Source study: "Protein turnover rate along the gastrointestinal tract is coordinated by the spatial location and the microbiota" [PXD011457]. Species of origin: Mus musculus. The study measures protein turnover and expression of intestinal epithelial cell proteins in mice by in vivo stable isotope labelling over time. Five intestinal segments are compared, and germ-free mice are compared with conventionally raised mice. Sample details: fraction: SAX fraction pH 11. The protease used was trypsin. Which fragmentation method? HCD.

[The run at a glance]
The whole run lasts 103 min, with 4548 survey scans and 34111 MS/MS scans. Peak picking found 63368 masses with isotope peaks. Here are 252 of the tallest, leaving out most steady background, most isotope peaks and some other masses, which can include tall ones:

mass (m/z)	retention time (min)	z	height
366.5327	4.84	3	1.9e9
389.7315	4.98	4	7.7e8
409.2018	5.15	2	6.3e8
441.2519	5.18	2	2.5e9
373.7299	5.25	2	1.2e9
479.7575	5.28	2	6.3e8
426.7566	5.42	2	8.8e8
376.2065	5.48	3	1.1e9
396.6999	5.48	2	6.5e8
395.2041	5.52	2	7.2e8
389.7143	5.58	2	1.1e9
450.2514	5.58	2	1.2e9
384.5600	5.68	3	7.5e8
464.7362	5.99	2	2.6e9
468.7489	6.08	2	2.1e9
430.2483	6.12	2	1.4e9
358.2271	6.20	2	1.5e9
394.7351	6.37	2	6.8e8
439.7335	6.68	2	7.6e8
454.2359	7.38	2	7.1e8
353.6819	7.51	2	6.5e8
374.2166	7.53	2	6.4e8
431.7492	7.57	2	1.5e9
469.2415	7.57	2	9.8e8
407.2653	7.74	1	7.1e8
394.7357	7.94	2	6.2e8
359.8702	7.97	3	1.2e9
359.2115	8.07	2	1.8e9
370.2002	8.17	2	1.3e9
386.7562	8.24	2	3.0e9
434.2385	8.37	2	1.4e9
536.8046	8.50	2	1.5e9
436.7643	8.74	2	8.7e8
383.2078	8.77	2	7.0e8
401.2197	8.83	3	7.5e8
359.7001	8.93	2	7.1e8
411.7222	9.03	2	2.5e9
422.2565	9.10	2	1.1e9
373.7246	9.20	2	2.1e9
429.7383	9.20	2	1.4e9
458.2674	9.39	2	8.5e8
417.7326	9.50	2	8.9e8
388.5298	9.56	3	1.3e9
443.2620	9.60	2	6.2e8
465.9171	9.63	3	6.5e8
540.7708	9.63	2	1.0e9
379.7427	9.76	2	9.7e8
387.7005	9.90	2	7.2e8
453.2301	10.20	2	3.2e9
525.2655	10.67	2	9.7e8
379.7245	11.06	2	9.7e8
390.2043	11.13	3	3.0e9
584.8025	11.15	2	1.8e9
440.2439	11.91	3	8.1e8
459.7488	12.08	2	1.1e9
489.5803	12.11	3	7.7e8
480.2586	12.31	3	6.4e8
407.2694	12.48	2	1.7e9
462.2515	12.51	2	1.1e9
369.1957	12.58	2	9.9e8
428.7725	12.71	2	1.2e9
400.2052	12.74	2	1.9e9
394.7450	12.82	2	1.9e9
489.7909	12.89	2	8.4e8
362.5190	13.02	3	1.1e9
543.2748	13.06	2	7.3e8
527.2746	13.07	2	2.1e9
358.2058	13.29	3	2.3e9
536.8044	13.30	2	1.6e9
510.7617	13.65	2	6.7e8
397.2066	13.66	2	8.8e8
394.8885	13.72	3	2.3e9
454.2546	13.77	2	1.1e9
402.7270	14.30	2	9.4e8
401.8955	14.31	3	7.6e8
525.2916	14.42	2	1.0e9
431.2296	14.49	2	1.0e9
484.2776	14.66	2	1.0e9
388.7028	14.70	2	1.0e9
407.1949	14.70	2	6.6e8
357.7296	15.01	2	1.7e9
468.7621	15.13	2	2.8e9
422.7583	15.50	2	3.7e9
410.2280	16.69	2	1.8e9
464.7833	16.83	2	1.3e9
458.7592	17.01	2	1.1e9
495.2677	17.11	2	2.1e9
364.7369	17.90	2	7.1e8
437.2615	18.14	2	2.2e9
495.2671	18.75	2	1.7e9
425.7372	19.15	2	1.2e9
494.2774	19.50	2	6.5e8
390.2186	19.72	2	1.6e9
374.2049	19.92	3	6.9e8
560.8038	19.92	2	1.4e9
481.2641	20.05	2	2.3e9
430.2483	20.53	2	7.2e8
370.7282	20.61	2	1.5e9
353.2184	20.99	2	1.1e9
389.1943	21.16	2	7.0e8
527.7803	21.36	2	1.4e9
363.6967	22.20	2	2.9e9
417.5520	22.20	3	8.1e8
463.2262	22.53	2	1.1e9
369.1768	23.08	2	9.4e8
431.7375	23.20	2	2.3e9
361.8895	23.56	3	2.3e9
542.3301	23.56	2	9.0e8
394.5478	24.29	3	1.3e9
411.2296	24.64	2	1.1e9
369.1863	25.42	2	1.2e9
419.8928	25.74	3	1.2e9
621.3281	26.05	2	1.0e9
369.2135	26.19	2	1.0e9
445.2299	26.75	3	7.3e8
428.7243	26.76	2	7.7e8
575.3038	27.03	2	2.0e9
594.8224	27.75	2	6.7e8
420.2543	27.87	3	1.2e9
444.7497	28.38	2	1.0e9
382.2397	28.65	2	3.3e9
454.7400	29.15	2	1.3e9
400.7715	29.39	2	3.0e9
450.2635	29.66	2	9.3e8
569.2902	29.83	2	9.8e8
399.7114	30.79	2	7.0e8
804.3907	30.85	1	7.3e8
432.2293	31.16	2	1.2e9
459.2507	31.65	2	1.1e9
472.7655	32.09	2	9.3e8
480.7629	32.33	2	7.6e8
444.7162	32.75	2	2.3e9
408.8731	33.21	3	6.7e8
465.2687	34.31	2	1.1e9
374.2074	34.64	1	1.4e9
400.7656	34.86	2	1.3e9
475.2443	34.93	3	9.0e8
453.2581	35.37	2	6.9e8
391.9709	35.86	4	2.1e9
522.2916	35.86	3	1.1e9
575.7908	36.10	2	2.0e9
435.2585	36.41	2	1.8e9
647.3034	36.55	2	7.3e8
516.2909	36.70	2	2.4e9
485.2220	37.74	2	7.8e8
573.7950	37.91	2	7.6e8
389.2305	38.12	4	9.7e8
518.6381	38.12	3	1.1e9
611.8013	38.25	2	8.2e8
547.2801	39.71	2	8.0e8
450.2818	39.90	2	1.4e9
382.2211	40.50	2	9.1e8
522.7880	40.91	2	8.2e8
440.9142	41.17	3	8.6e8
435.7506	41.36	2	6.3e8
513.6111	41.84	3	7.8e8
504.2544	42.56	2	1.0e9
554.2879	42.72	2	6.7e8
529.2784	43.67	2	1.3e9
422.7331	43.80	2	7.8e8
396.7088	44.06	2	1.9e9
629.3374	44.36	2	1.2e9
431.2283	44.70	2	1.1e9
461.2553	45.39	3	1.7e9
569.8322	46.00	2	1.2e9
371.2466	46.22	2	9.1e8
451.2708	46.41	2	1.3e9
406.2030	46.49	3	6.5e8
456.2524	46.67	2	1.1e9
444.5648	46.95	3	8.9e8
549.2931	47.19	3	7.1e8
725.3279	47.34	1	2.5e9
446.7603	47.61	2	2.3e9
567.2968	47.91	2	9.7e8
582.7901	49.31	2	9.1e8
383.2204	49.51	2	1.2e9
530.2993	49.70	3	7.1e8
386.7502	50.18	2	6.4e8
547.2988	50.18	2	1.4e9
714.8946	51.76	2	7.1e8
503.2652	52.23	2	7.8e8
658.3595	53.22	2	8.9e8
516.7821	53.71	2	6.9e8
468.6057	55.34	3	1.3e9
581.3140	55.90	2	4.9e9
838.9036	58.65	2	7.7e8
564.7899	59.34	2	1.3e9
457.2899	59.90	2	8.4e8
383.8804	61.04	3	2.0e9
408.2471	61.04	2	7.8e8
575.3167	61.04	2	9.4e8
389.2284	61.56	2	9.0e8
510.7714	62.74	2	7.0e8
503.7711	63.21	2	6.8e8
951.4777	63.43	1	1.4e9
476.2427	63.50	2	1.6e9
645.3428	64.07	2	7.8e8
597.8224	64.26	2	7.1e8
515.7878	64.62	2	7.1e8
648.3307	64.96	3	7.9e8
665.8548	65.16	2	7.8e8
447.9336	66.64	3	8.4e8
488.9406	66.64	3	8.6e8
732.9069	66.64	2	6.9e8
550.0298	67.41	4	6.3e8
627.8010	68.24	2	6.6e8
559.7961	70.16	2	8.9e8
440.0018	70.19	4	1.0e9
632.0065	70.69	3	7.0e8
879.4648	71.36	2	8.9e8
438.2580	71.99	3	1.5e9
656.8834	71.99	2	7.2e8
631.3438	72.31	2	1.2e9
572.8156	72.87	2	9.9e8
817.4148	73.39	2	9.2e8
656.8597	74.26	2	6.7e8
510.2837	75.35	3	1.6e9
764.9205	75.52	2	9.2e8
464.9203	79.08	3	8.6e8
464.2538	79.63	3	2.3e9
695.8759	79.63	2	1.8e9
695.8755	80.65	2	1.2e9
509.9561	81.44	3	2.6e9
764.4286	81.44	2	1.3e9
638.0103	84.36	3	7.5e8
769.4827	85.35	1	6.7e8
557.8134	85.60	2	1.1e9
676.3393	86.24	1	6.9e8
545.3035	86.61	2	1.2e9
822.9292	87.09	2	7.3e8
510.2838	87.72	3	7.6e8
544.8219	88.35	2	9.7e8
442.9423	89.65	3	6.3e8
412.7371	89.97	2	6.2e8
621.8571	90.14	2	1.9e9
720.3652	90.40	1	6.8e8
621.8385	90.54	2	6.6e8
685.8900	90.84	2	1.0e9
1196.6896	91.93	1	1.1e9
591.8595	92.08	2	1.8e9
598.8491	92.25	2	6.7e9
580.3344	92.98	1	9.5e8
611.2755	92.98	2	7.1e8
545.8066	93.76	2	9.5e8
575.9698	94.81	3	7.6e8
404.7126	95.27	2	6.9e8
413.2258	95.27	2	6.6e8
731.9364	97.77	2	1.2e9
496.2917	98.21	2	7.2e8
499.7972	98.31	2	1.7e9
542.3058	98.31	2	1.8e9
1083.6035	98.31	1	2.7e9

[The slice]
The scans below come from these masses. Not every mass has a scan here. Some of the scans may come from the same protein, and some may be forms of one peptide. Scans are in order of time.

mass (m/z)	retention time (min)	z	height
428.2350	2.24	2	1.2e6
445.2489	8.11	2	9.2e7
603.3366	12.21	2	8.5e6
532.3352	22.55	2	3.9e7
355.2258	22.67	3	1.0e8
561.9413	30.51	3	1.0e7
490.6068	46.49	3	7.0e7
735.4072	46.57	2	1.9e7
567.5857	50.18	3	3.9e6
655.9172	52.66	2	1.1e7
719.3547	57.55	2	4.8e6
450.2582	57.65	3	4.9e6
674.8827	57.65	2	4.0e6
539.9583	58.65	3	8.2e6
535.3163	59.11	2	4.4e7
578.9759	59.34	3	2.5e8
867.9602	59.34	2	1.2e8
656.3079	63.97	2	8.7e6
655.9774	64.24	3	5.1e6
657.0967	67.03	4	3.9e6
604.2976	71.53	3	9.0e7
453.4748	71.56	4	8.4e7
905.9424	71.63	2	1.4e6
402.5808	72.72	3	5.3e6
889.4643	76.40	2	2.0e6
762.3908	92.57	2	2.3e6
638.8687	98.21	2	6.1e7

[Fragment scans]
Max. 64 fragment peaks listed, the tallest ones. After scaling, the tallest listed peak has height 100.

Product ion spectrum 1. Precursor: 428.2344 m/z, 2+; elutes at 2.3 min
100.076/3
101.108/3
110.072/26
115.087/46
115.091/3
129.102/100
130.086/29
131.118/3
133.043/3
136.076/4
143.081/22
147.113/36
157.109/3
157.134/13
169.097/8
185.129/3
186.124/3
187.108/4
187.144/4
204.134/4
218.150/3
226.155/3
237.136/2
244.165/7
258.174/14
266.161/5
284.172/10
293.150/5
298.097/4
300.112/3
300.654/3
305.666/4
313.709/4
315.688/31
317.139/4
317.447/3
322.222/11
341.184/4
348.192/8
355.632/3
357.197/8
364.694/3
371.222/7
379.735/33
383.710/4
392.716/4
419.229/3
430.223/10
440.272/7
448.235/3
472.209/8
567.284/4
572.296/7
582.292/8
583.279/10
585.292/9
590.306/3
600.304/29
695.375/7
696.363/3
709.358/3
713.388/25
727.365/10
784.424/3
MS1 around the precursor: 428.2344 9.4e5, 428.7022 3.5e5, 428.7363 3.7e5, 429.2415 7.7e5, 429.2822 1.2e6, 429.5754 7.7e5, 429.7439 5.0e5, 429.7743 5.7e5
Hits:
1) AALC[Carbamidomethyl]RHK (very strong, 99%)
Peaks accounted for:
101.108 → imm(K)
110.072 → imm(H)
115.087 → a2
129.102 → y1-H2O
130.086 → y1-NH3
133.043 → imm(C(cam))
143.081 → b2
147.113 → y1
157.134 → int AL-CO
185.129 → int AL
266.161 → y2-H2O
284.172 → y2
300.654 → y4++
317.139 → int C[Carbamidomethyl]R
357.197 → y5++
392.716 → y6++
419.229 → parent-H2O++
430.223 → int LC[Carbamidomethyl]R
440.272 → y3
567.284 → int LC[Carbamidomethyl]RH
572.296 → b5
582.292 → y4-H2O
583.279 → y4-NH3
600.304 → y4
696.363 → y5-NH3
709.358 → b6
713.388 → y5
784.424 → y6

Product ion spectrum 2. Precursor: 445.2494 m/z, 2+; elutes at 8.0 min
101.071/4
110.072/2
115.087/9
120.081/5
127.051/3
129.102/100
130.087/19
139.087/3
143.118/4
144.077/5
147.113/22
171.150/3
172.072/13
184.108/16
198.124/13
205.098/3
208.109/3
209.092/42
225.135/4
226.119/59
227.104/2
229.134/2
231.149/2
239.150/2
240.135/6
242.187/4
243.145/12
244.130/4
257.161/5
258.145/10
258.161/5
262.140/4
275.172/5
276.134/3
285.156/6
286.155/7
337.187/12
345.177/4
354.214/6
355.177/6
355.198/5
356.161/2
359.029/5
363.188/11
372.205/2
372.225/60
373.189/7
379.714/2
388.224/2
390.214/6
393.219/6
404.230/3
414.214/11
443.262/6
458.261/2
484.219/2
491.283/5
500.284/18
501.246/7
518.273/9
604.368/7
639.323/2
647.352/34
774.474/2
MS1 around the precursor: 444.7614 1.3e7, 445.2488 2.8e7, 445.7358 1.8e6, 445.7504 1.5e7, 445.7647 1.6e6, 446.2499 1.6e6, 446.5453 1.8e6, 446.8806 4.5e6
Hits:
1) NKFGAPQK (very strong, 99%)
Peaks accounted for:
101.071 → imm(Q)
120.081 → imm(F)
129.102 → y1-H2O
130.087 → y1-NH3
147.113 → y1
205.098 → int FG
225.135 → b2-H2O
226.119 → b2-NH3
243.145 → b2
257.161 → y2-H2O
258.145 → y2-NH3
275.172 → y2
276.134 → int FGA
354.214 → y3-H2O
355.198 → y3-NH3
363.188 → b7-H2O++
372.205 → b3-H2O
372.225 → y3
373.189 → b3-NH3
379.714 → y7-NH3++
388.224 → y7++
390.214 → b3
404.230 → int KFGA
443.262 → y4
500.284 → y5
501.246 → b5-NH3
518.273 → b5
647.352 → y6

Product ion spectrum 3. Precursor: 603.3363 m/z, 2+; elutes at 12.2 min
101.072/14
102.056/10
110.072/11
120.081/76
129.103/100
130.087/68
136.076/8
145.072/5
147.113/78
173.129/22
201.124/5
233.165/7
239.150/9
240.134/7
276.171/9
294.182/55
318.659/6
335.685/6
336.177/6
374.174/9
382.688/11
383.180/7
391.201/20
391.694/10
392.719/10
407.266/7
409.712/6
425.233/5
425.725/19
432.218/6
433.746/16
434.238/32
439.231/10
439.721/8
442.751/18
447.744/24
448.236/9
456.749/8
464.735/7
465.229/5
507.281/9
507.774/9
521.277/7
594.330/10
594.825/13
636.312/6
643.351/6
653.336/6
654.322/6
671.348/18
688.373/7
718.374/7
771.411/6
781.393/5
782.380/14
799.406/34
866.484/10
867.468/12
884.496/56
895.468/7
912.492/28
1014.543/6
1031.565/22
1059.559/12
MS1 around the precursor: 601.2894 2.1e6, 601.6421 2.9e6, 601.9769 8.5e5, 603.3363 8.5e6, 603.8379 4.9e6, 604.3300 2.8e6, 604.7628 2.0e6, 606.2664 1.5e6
Hits:
1) QKREEQLFK (very strong, 98%)
Peaks accounted for:
101.072 → a1
102.056 → imm(E)
120.081 → imm(F)
129.103 → y1-H2O
130.087 → y1-NH3
147.113 → y1
239.150 → b2-H2O
240.134 → b2-NH3
276.171 → y2-H2O
294.182 → y2
336.177 → b5++
391.201 → b6-H2O++
391.694 → b6-NH3++
407.266 → y3
447.744 → b7-H2O++
448.236 → b7-NH3++
456.749 → b7++
521.277 → b8-H2O++
594.330 → parent-H2O++
594.825 → parent-NH3++
643.351 → a5
653.336 → b5-H2O
654.322 → b5-NH3
671.348 → b5
771.411 → a6
781.393 → b6-H2O
782.380 → b6-NH3
799.406 → b6
884.496 → a7
895.468 → b7-NH3
912.492 → b7
1031.565 → a8
1059.559 → b8

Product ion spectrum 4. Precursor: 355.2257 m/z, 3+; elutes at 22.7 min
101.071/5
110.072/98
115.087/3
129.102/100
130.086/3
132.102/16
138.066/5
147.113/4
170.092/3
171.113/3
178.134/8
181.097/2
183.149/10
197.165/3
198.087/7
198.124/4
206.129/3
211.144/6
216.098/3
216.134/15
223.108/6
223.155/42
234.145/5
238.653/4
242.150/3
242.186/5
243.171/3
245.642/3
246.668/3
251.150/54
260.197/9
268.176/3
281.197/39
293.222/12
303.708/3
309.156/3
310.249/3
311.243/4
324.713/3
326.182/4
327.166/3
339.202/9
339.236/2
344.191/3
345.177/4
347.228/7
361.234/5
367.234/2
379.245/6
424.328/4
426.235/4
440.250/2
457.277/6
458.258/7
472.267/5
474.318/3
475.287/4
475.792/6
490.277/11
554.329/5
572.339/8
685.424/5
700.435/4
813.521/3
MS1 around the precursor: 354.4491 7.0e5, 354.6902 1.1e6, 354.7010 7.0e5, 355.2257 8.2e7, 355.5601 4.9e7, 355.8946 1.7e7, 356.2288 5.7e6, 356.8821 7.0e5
Hits:
1) HLKPLQSKL (very strong, 99%)
Peaks accounted for:
101.071 → imm(Q)
110.072 → imm(H)
132.102 → y1
183.149 → int PL-CO
198.087 → int QS-H2O
198.124 → int SK-H2O
211.144 → int PL
216.098 → int QS
216.134 → int SK
223.155 → a2
238.653 → b4++
242.150 → int LQ
242.186 → y2-H2O
243.171 → y2-NH3
251.150 → b2
260.197 → y2
326.182 → int QSK-H2O
339.202 → int PLQ
339.236 → int LKP
344.191 → int QSK
347.228 → y3
361.234 → b3-H2O
379.245 → b3
426.235 → int PLQS
457.277 → y4-H2O
458.258 → y4-NH3
475.287 → y4
554.329 → int PLQSK
685.424 → y6
813.521 → y7

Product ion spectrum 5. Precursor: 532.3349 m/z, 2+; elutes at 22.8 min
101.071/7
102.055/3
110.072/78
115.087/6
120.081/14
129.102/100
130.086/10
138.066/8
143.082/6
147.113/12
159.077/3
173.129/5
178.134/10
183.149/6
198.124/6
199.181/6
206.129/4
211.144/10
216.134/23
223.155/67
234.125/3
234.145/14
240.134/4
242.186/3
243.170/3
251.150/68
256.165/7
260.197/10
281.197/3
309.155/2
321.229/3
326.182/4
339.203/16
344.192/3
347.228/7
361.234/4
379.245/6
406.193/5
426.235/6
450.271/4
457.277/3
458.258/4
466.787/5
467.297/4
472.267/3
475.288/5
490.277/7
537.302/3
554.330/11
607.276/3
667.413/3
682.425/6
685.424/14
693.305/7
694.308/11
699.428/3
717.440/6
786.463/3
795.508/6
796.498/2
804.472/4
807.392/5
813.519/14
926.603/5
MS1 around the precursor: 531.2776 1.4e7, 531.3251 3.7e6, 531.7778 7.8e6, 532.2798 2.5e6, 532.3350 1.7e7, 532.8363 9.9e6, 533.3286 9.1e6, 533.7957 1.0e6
Same neutral mass as scan 4, in a different charge state and at about the same time. Recurring here: that scan's b2, b3, y2, y3, y4, y6 and y7.
Hits:
1) HLKPLQSKL (very strong, 99%)
Peaks accounted for:
101.071 → imm(Q)
110.072 → imm(H)
183.149 → int PL-CO
198.124 → int SK-H2O
211.144 → int PL
216.134 → int SK
223.155 → a2
242.186 → y2-H2O
243.170 → y2-NH3
251.150 → b2
260.197 → y2
326.182 → int QSK-H2O
339.203 → int PLQ
344.192 → int QSK
347.228 → y3
361.234 → b3-H2O
379.245 → b3
426.235 → int PLQS
457.277 → y4-H2O
458.258 → y4-NH3
466.787 → b8++
467.297 → int KPLQ
475.288 → y4
554.330 → int PLQSK
667.413 → y6-H2O
685.424 → y6
699.428 → b6-H2O
717.440 → b6
786.463 → b7-H2O
795.508 → y7-H2O
796.498 → y7-NH3
804.472 → b7
813.519 → y7
926.603 → y8

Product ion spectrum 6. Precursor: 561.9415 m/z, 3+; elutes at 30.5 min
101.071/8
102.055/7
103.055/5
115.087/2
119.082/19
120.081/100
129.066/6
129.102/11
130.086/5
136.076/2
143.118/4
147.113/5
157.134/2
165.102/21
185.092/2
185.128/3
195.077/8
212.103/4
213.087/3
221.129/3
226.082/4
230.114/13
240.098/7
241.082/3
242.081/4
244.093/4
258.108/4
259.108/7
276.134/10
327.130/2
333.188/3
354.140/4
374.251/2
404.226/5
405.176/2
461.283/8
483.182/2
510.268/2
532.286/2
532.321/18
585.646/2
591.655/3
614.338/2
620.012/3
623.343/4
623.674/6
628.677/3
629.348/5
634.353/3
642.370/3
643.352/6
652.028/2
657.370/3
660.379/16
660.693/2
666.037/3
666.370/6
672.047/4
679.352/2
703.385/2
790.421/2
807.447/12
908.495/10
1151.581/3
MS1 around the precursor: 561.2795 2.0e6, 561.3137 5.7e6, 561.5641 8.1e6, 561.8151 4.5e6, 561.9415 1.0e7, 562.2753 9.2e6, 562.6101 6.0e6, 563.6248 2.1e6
Hits:
1) FQEQNETFQASRAK (very strong, 99%)
Peaks accounted for:
101.071 → imm(Q)
102.055 → imm(E)
120.081 → imm(F)
129.102 → y1-H2O
130.086 → y1-NH3
147.113 → y1
226.082 → int NE-H2O
230.114 → int QE-CO
240.098 → int QE-H2O
244.093 → int NE
258.108 → int QE
259.108 → b2-NH3
276.134 → b2
374.251 → y3
404.226 → y7++
405.176 → b3
461.283 → y4
510.268 → y9-H2O++
532.321 → y5
642.370 → y6-H2O
643.352 → y6-NH3
660.379 → y6
790.421 → y7-NH3
807.447 → y7
908.495 → y8
1151.581 → y10

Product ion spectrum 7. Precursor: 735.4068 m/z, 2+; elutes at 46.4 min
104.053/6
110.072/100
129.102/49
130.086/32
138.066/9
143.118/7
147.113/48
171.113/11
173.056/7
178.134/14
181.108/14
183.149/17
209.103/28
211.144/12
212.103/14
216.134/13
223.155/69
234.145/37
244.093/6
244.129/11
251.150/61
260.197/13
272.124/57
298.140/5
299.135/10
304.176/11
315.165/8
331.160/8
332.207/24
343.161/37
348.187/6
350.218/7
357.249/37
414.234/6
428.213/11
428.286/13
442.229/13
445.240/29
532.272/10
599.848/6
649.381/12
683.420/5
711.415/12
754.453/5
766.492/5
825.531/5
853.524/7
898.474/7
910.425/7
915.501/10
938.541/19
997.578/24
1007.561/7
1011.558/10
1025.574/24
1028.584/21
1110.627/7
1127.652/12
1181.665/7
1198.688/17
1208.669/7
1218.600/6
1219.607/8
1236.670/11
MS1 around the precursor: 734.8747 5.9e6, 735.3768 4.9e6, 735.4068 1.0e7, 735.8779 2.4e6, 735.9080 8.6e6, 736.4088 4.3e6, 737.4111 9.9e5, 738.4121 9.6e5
Hits:
1) GDVAVIRINSPNSK (very strong, 99%)
Peaks accounted for:
129.102 → y1-H2O
130.086 → y1-NH3
143.118 → int VA-CO
147.113 → y1
171.113 → int VA
173.056 → b2
212.103 → int PN
216.134 → y2-H2O
234.145 → y2
244.129 → a3
272.124 → b3
299.135 → int NSP
315.165 → a4
331.160 → y3-NH3
343.161 → b4
348.187 → y3
414.234 → a5
428.213 → y4-NH3
442.229 → b5
445.240 → y4
532.272 → y5
599.848 → y11++
649.381 → y12++
683.420 → a7
711.415 → b7
898.474 → y8-NH3
915.501 → y8
938.541 → b9
997.578 → a10
1007.561 → b10-H2O
1011.558 → y9-NH3
1025.574 → b10
1028.584 → y9
1110.627 → y10-NH3
1127.652 → y10
1181.665 → y11-NH3
1198.688 → y11
1208.669 → a12
1236.670 → b12
Apparently also in the isolation window: HLVESTNEMAPLK [z=2] - b2 251.150, y2 260.197, b3 350.218, y3 357.249, y4 428.286, b8 910.425, y11 1218.600

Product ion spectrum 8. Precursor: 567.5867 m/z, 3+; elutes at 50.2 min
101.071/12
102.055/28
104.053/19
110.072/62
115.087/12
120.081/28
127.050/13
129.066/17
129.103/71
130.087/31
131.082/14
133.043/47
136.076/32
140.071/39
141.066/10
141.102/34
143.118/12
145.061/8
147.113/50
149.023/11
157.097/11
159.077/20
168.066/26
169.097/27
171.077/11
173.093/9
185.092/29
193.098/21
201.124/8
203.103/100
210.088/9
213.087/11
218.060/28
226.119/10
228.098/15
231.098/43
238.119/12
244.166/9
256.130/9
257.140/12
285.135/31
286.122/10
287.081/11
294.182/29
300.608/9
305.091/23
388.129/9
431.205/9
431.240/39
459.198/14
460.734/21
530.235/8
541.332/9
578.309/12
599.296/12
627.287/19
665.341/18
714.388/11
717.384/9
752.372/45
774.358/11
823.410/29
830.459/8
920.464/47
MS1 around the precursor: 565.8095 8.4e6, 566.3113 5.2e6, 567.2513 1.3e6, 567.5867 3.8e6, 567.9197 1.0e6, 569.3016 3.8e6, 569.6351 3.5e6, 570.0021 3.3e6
Hits:
1) TEC[Carbamidomethyl]GSTGSPASSFHFK as its M+1 isotope (very strong, 99%)
Peaks accounted for:
102.055 → imm(E)
110.072 → imm(H)
120.081 → imm(F)
129.103 → y1-H2O
130.087 → y1-NH3
133.043 → imm(C(cam))
147.113 → y1
203.103 → a2
213.087 → b2-H2O
231.098 → b2
238.119 → int SPA-H2O
256.130 → int SPA
287.081 → int C[Carbamidomethyl]GS-H2O
294.182 → y2
305.091 → int C[Carbamidomethyl]GS
431.240 → y3
459.198 → int SSFH
460.734 → y8++
578.309 → y4
627.287 → int PASSFH
665.341 → y5
752.372 → y6
823.410 → y7
920.464 → y8

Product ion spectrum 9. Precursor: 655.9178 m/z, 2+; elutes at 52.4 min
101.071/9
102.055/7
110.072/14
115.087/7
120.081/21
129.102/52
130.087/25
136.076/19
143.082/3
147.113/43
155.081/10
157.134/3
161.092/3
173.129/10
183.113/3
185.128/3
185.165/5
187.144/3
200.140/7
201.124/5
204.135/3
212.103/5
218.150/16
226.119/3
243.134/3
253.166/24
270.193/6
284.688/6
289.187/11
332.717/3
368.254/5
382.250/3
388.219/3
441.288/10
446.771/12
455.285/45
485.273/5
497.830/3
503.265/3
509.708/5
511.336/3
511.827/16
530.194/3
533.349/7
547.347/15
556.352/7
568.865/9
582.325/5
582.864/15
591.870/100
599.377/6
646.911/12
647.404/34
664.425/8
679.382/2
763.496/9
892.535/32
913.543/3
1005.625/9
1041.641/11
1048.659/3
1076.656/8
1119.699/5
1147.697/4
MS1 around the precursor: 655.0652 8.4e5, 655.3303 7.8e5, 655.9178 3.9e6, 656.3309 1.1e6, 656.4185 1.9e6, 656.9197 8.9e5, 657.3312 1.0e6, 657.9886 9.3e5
Hits:
1) LRAARLVEIAAK (very strong, 99%)
Peaks accounted for:
102.055 → imm(E)
115.087 → int AA-CO
129.102 → y1-H2O
130.087 → y1-NH3
143.082 → int AA
147.113 → y1
157.134 → int IA-CO
185.128 → int IA
200.140 → y2-H2O
201.124 → y2-NH3
218.150 → y2
243.134 → int EI
253.166 → b2-NH3
270.193 → b2
289.187 → y3
332.717 → b6-NH3++
382.250 → b7-NH3++
446.771 → b8-NH3++
455.285 → b8++
511.827 → b9++
547.347 → b10++
582.864 → b11++
599.377 → y11++
646.911 → parent-H2O++
647.404 → parent-NH3++
664.425 → b6-NH3
763.496 → b7-NH3
892.535 → b8-NH3
1005.625 → b9-NH3
1041.641 → y10
1076.656 → b10-NH3
1147.697 → b11-NH3

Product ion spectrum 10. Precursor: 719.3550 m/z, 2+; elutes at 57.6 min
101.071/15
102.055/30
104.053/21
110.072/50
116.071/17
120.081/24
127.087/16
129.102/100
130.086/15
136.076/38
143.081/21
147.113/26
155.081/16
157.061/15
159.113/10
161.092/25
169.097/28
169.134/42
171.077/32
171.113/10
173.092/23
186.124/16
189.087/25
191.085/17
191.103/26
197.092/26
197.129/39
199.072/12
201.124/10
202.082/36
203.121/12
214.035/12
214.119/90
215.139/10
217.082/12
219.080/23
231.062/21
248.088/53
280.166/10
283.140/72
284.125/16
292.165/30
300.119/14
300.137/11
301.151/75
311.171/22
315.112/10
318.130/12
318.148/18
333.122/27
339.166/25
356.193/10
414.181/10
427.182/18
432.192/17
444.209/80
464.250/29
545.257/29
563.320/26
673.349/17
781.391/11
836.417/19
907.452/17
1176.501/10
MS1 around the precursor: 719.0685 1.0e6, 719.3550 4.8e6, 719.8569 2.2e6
Hits:
1) VNSMVAYKTPVND (very strong, 99%)
Peaks accounted for:
104.053 → imm(M)
136.076 → imm(Y)
186.124 → a2
197.092 → b2-NH3
214.119 → b2
231.062 → y2-NH3
248.088 → y2
283.140 → b3-H2O
284.125 → b3-NH3
300.137 → int SMV-H2O
301.151 → b3
311.171 → int PVN
315.112 → int NSM-H2O
318.148 → int SMV
333.122 → int NSM
414.181 → b4-H2O
427.182 → y4-NH3
432.192 → b4
444.209 → y4
464.250 → int AYKT
545.257 → y5
673.349 → y6
836.417 → y7
907.452 → y8

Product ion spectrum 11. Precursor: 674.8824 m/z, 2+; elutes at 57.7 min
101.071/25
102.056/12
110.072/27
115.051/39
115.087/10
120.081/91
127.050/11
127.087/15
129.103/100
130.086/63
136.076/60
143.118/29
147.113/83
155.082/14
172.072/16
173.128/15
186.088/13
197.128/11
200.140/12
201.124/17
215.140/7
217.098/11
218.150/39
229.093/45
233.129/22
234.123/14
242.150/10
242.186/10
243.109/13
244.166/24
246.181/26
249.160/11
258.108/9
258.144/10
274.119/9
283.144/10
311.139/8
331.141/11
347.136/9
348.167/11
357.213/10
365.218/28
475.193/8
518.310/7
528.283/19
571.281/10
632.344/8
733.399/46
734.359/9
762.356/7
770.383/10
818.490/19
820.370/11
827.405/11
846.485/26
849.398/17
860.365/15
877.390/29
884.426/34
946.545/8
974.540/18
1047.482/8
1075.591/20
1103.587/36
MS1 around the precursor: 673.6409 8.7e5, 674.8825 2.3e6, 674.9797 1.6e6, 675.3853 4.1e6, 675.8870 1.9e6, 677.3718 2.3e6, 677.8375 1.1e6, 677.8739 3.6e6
Hits:
1) RFLTSQLQEVK (very strong, 99%)
Peaks accounted for:
101.071 → imm(Q)
102.056 → imm(E)
120.081 → imm(F)
129.103 → y1-H2O
130.086 → y1-NH3
147.113 → y1
246.181 → y2
357.213 → y3-H2O
518.310 → b4
733.399 → b6
818.490 → a7
846.485 → b7
946.545 → a8
974.540 → b8
1075.591 → a9
1103.587 → b9

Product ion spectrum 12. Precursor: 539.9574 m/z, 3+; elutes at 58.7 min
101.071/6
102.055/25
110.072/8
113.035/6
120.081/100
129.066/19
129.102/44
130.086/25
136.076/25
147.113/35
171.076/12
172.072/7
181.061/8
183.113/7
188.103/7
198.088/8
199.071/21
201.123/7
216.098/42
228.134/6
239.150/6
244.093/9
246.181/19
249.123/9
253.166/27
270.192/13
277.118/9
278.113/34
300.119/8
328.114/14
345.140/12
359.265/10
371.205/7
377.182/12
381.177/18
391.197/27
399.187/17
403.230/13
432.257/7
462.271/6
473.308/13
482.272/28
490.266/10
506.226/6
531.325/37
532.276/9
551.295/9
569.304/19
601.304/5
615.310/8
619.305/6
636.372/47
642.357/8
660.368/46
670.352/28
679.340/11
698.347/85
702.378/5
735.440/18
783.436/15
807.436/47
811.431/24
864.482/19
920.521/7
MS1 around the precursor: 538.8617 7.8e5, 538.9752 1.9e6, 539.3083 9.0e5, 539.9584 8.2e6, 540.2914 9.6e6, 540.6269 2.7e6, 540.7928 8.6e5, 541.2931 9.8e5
Hits:
1) IRPDSELFEVREK (very strong, 99%)
Peaks accounted for:
102.055 → imm(E)
120.081 → imm(F)
129.102 → y1-H2O
130.086 → y1-NH3
147.113 → y1
249.123 → int FE-CO
253.166 → b2-NH3
270.192 → b2
277.118 → int FE
300.119 → int PDS
432.257 → y3
482.272 → b4
531.325 → y4
551.295 → b5-H2O
569.304 → b5
642.357 → y5-H2O
660.368 → y5
670.352 → a6
698.347 → b6
783.436 → a7
807.436 → y6
811.431 → b7
920.521 → y7

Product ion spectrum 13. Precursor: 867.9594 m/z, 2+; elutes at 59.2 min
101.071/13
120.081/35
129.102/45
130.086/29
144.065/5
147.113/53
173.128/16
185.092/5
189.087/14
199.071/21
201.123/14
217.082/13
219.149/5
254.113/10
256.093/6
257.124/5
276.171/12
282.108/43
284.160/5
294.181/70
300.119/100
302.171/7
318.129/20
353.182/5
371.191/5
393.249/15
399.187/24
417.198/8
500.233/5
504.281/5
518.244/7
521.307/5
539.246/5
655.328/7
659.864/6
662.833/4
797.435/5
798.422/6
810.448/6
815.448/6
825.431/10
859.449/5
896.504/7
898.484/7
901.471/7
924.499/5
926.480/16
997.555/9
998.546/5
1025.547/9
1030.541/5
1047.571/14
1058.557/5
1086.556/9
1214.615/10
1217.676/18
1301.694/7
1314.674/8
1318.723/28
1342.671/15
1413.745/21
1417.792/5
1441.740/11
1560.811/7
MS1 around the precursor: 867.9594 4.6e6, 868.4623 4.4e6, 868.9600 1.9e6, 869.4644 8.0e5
Hits:
1) DTTVTGLGRGQQQVFK (very strong, 99%)
Peaks accounted for:
101.071 → imm(Q)
120.081 → imm(F)
129.102 → y1-H2O
130.086 → y1-NH3
147.113 → y1
173.128 → int TV-CO
189.087 → a2
199.071 → b2-H2O
201.123 → int TV
217.082 → b2
257.124 → int QQ
276.171 → y2-H2O
284.160 → int TTV-H2O
294.181 → y2
300.119 → b3-H2O
302.171 → int TTV
318.129 → b3
393.249 → y3
399.187 → b4-H2O
417.198 → b4
500.233 → b5-H2O
504.281 → y4-NH3
518.244 → b5
521.307 → y4
659.864 → y12++
662.833 → b13-H2O++
810.448 → y15++
859.449 → parent-NH3++
901.471 → b9
1030.541 → y9-NH3
1047.571 → y9
1058.557 → a11
1086.556 → b11
1214.615 → b12
1217.676 → y11
1301.694 → y12-NH3
1314.674 → a13
1318.723 → y12
1342.671 → b13
1413.745 → a14
1417.792 → y13
1441.740 → b14

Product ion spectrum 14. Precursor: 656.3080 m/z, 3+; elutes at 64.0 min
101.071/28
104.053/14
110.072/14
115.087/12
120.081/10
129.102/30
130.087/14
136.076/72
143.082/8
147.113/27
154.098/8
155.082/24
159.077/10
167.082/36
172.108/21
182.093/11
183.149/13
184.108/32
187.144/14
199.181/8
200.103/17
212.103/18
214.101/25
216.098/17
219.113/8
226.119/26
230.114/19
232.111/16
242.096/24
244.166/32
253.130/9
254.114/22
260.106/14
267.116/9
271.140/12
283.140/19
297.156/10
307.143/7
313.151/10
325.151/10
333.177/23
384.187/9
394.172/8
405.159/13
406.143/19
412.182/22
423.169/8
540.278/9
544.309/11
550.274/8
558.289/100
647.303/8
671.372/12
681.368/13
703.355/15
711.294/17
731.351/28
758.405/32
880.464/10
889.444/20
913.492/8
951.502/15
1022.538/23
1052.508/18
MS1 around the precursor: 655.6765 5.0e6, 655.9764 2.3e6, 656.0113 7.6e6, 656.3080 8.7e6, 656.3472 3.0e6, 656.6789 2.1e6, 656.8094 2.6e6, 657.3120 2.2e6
Hits:
1) ISRDAGMPIQGQPC[Carbamidomethyl]FC[Carbamidomethyl]K as its M+2 isotope (very weak, 35%)
2) ISRDAGMPIQ[Deamidated]GQPC[Carbamidomethyl]FC[Carbamidomethyl]K as its M+1 isotope (very weak, 25%)
3) ISRDAGMPIQGQ[Deamidated]PC[Carbamidomethyl]FC[Carbamidomethyl]K as its M+1 isotope (very weak, 10%)
4) something else (very weak, 30%)
Deamidation and a 13C precursor both add about 1 Da.
Fragments explained for the leading candidate:
101.071 → imm(Q)
104.053 → imm(M)
120.081 → imm(F)
129.102 → y1-H2O
130.087 → y1-NH3
147.113 → y1
307.143 → y2
703.355 → a7
711.294 → y5
731.351 → b7
1052.508 → b10-NH3

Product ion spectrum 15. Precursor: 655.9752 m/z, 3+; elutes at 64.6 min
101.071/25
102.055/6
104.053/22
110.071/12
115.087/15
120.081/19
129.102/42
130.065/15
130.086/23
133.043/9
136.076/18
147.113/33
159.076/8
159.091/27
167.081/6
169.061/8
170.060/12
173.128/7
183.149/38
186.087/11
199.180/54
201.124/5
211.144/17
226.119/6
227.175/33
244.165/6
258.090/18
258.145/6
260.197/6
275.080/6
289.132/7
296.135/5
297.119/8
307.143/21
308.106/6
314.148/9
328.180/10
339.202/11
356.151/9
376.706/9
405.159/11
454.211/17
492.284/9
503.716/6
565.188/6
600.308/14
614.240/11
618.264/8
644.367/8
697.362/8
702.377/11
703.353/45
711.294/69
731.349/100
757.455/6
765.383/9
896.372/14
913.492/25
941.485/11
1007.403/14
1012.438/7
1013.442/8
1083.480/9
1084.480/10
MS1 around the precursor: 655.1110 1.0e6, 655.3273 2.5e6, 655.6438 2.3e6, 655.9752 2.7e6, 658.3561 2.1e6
Hits:
1) ISRDAGMPIQGQPC[Carbamidomethyl]FC[Carbamidomethyl]K as its M+1 isotope (very strong, 98%)
Peaks accounted for:
101.071 → imm(Q)
104.053 → imm(M)
120.081 → imm(F)
129.102 → y1-H2O
130.086 → y1-NH3
133.043 → imm(C(cam))
147.113 → y1
173.128 → a2
201.124 → b2
289.132 → y2-H2O
307.143 → y2
314.148 → int QGQ
339.202 → int PIQ
356.151 → y5++
405.159 → int PC[Carbamidomethyl]F
454.211 → y3
565.188 → int PC[Carbamidomethyl]FC[Carbamidomethyl]
600.308 → b6
614.240 → y4
703.353 → a7
711.294 → y5
731.349 → b7
896.372 → y7
913.492 → a9
941.485 → b9
1007.403 → y8-NH3

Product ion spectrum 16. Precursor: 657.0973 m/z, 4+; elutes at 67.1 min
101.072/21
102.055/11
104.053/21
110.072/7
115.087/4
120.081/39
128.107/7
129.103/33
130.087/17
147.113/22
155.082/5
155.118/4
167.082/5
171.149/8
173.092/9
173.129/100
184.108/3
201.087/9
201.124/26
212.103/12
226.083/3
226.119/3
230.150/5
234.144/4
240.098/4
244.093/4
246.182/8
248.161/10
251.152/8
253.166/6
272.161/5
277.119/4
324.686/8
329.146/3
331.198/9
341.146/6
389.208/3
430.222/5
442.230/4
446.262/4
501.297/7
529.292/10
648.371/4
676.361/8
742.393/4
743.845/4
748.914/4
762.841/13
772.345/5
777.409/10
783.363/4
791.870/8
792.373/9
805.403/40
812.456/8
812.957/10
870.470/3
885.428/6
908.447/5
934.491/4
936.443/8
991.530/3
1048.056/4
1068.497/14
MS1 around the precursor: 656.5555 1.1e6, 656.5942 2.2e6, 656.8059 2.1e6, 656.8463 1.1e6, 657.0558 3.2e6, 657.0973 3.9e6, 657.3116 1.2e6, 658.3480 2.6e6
Hits:
1) TVAEQNLEDTRQQLLAARNSHTK as its M+2 isotope (strong, 90%)
Peaks accounted for:
101.072 → imm(Q)
102.055 → imm(E)
110.072 → imm(H)
129.103 → y1-H2O
130.087 → y1-NH3
147.113 → y1
173.129 → a2
184.108 → y3-H2O++
201.124 → b2
230.150 → y2-H2O
248.161 → y2
272.161 → b3
329.146 → int AEQ
742.393 → y6
812.456 → y14++
812.957 → y14++ iso1
885.428 → b8
934.491 → y16++
1048.056 → y18++

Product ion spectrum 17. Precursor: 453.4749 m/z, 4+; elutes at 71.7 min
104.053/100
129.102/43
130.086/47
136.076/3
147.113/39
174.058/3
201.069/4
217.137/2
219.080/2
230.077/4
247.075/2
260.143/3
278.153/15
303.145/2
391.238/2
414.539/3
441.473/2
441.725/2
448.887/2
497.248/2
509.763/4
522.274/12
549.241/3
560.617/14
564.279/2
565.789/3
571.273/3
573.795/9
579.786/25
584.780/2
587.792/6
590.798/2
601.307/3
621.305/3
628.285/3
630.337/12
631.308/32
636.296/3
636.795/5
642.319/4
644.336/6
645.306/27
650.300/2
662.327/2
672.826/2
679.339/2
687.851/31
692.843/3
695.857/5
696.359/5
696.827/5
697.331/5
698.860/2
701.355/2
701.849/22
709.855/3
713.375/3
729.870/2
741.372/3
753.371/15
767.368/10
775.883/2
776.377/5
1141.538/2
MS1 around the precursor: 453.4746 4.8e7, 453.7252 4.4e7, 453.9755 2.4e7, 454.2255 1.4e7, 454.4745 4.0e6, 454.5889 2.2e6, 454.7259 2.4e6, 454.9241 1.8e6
Hits:
1) MDNYRIPRENMLMK (very strong, 99%)
Peaks accounted for:
104.053 → imm(M)
129.102 → y1-H2O
130.086 → y1-NH3
136.076 → imm(Y)
147.113 → y1
219.080 → a2
230.077 → int DN
247.075 → b2
260.143 → y2-H2O
278.153 → y2
391.238 → y3
497.248 → int PREN
509.763 → y8++
522.274 → y4
549.241 → int DNYR
560.617 → y13+++
628.285 → int PRENM
636.296 → b10-H2O++
636.795 → b10-NH3++
645.306 → b10++
741.372 → int PRENML
767.368 → b12++

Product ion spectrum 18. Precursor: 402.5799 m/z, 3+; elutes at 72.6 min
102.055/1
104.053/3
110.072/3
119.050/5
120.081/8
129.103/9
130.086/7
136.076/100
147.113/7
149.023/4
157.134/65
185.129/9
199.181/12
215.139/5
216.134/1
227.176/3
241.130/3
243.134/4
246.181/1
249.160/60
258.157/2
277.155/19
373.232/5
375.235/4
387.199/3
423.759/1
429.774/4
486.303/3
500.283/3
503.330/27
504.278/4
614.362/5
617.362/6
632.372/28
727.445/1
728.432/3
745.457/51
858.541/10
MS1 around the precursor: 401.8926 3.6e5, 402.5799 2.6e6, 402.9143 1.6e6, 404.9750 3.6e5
Hits:
1) ALYLLETRVK (very strong, 99%)
Peaks accounted for:
102.055 → imm(E)
129.103 → y1-H2O
130.086 → y1-NH3
136.076 → imm(Y)
147.113 → y1
157.134 → a2
185.129 → b2
199.181 → int LL-CO
215.139 → int LE-CO
227.176 → int LL
243.134 → int LE
246.181 → y2
249.160 → int LY-CO
258.157 → int TR
277.155 → int LY
373.232 → y6++
387.199 → int ETR
429.774 → y7++
486.303 → y4-NH3
500.283 → int LETR
503.330 → y4
614.362 → y5-H2O
632.372 → y5
727.445 → y6-H2O
728.432 → y6-NH3
745.457 → y6
858.541 → y7

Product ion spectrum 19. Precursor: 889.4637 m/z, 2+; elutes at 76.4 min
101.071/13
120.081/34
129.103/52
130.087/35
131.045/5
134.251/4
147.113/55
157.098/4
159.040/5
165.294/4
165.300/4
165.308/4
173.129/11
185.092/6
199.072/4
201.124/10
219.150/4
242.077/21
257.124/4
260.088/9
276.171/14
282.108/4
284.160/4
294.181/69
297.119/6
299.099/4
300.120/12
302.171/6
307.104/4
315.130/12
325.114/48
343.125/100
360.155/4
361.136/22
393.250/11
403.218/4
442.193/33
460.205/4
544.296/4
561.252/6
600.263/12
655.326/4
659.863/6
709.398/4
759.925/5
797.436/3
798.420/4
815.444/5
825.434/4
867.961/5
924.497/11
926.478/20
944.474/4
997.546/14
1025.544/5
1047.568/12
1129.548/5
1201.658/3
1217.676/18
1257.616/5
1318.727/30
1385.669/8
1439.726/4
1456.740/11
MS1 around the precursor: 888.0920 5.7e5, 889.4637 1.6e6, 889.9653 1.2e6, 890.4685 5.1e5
Against scan 13, the neutral mass is about 43.01 Da heavier. Shared peaks include that scan's y1, y2, y3, y9, y11, y12 and y12++. Shifted by that mass: scan 13's b2 to 260.088, b3 to 361.136, b4 to 460.205, b5 to 561.252, b9 to 944.474.
Hits:
1) [Carbamyl]-DTTVTGLGRGQQQVFK (strong, 90%)
Peaks accounted for:
101.071 → imm(Q)
120.081 → imm(F)
129.103 → y1-H2O
130.087 → y1-NH3
131.045 → a1
147.113 → y1
159.040 → b1
173.129 → int TV-CO
201.124 → int TV
242.077 → b2-H2O
257.124 → int QQ
260.088 → b2
276.171 → y2-H2O
284.160 → int TTV-H2O
294.181 → y2
302.171 → int TTV
343.125 → b3-H2O
361.136 → b3
393.250 → y3
403.218 → int TTVT
442.193 → b4-H2O
460.205 → b4
561.252 → b5
600.263 → b6-H2O
659.863 → y12++
709.398 → y13++
759.925 → y14++
926.478 → b9-H2O
944.474 → b9
1047.568 → y9
1129.548 → b11
1217.676 → y11
1257.616 → b12
1318.727 → y12
1385.669 → b13

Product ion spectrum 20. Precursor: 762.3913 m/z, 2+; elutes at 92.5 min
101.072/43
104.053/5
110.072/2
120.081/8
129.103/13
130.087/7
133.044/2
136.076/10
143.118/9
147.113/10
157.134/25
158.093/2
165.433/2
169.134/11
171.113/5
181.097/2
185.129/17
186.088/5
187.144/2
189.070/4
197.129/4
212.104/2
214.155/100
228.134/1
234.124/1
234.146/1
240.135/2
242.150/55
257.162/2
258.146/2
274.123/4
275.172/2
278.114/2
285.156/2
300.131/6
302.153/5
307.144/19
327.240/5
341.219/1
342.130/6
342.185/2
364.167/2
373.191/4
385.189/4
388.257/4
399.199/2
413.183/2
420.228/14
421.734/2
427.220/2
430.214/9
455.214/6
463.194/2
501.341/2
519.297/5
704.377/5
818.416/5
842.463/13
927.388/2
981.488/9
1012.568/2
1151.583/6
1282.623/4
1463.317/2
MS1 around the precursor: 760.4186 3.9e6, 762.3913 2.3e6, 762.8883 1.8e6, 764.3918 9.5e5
Hits:
1) [Carbamidomethyl]-ALMGLYNGQVLC[Carbamidomethyl]K (moderate, 70%)
2) something else (very weak, 30%)
Peaks accounted for:
101.072 → a1
104.053 → imm(M)
129.103 → y1-H2O
130.087 → y1-NH3
133.044 → imm(C(cam))
136.076 → imm(Y)
143.118 → int GL-CO
147.113 → y1
158.093 → int GQ-CO
171.113 → int GL
186.088 → int GQ
189.070 → int MG
214.155 → a2
228.134 → int QV
242.150 → b2
274.123 → int LC[Carbamidomethyl]
278.114 → int YN
285.156 → int GQV
300.131 → int NGQ
302.153 → int LMG
307.144 → y2
341.219 → int QVL
373.191 → b3
399.199 → int NGQV
420.228 → y3
430.214 → b4
463.194 → int YNGQ
519.297 → y4
704.377 → y6
818.416 → y7
981.488 → y8
1151.583 → y10
1282.623 → y11

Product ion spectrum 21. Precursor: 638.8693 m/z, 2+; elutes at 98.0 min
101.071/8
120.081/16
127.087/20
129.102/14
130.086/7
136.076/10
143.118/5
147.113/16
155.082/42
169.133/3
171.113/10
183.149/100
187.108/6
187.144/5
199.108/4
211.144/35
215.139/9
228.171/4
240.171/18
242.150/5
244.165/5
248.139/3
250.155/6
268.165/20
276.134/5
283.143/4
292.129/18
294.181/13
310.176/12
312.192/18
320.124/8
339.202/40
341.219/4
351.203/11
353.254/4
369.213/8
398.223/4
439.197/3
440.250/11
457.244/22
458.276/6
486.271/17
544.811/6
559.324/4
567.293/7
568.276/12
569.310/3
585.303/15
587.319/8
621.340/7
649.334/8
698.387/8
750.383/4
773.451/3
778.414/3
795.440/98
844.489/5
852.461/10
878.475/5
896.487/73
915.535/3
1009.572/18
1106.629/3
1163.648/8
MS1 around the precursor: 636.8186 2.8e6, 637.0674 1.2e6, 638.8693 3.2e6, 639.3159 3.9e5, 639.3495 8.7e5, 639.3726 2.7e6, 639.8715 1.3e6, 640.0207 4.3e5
Hits:
1) IGPITPLQFYK (very strong, 99%)
Peaks accounted for:
101.071 → imm(Q)
120.081 → imm(F)
127.087 → int GP-CO
129.102 → y1-H2O
130.086 → y1-NH3
136.076 → imm(Y)
143.118 → a2
147.113 → y1
155.082 → int GP
171.113 → b2
183.149 → int PI-CO
187.144 → int IT-CO
199.108 → int TP
211.144 → int PI
215.139 → int IT
240.171 → a3
242.150 → int LQ
248.139 → int QF-CO
250.155 → b3-H2O
268.165 → b3
276.134 → int QF
294.181 → int PIT-H2O
310.176 → y2
312.192 → int PIT
339.202 → int PLQ
369.213 → int GPIT
398.223 → y6++
439.197 → int QFY
440.250 → int TPLQ
457.244 → y3
486.271 → int PLQF
544.811 → y9-H2O++
567.293 → y4-H2O
568.276 → y4-NH3
585.303 → y4
649.334 → int PLQFY
698.387 → y5
778.414 → y6-NH3
795.440 → y6
878.475 → y7-H2O
896.487 → y7
1009.572 → y8
1106.629 → y9
1163.648 → y10

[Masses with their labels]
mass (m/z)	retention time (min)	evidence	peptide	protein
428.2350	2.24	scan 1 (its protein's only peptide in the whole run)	AALC[Carbamidomethyl]RHK	Rbm12 (rests on one peptide)
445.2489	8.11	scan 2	NKFGAPQK	Hadha
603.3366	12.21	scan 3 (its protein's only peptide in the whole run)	QKREEQLFK	Kpna1 (rests on one peptide)
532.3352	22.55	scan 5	HLKPLQSKL	Acox1
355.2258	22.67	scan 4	HLKPLQSKL	Acox1
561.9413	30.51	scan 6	FQEQNETFQASRAK	Golga1
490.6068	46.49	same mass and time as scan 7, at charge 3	GDVAVIRINSPNSK	Hadha
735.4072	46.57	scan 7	GDVAVIRINSPNSK	Hadha
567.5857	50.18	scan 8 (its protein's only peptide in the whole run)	TEC[Carbamidomethyl]GSTGSPASSFHFK as its M+1 isotope	Eef2k (rests on one peptide)
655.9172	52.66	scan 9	LRAARLVEIAAK	Acox1
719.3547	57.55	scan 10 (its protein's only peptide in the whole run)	VNSMVAYKTPVND	Mad2l1 (rests on one peptide)
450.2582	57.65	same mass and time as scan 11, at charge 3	RFLTSQLQEVK	Golga1
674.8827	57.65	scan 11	RFLTSQLQEVK	Golga1
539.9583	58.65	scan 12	IRPDSELFEVREK	Golga1
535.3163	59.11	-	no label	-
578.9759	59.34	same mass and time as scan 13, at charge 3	DTTVTGLGRGQQQVFK	Hadha
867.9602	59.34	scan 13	DTTVTGLGRGQQQVFK	Hadha
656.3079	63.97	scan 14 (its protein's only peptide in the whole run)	ISRDAGMPIQGQPC[Carbamidomethyl]FC[Carbamidomethyl]K as its M+2 isotope (only a guess)	Ago2, if the peptide is right (rests on one peptide)
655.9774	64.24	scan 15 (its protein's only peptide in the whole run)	ISRDAGMPIQGQPC[Carbamidomethyl]FC[Carbamidomethyl]K as its M+1 isotope	Ago2 (rests on one peptide)
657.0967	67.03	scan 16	TVAEQNLEDTRQQLLAARNSHTK as its M+2 isotope	Golga1
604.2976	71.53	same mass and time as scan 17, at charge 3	MDNYRIPRENMLMK	Acox1
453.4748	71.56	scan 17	MDNYRIPRENMLMK	Acox1
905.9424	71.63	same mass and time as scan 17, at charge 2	MDNYRIPRENMLMK	Acox1
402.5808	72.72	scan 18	ALYLLETRVK	Golga1
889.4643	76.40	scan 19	[Carbamyl]-DTTVTGLGRGQQQVFK	Hadha
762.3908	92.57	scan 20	[Carbamidomethyl]-ALMGLYNGQVLC[Carbamidomethyl]K (uncertain)	Hadha, if the peptide is right
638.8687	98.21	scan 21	IGPITPLQFYK	Blmh

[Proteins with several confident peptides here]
- Scans 2, 7, 13 and 19: 3 peptides of Trifunctional enzyme subunit alpha, mitochondrial (Hadha, Q8BMS1). These scans cover residues 47-60, 352-359 and 391-406 of its 763 residues. Scan 20 may belong here too.
- Scans 4, 5, 9 and 17: 3 peptides of Peroxisomal acyl-coenzyme A oxidase 1 (Acox1, Q9R0H0). These scans cover residues 242-255, 489-500 and 653-661 of its 661 residues.
- Scans 6, 11, 12, 16 and 18: 5 peptides of Golgin subfamily A member 1 (Golga1, Q9CW79). These scans cover residues 106-119, 147-157, 325-357 and 648-660 of its 758 residues.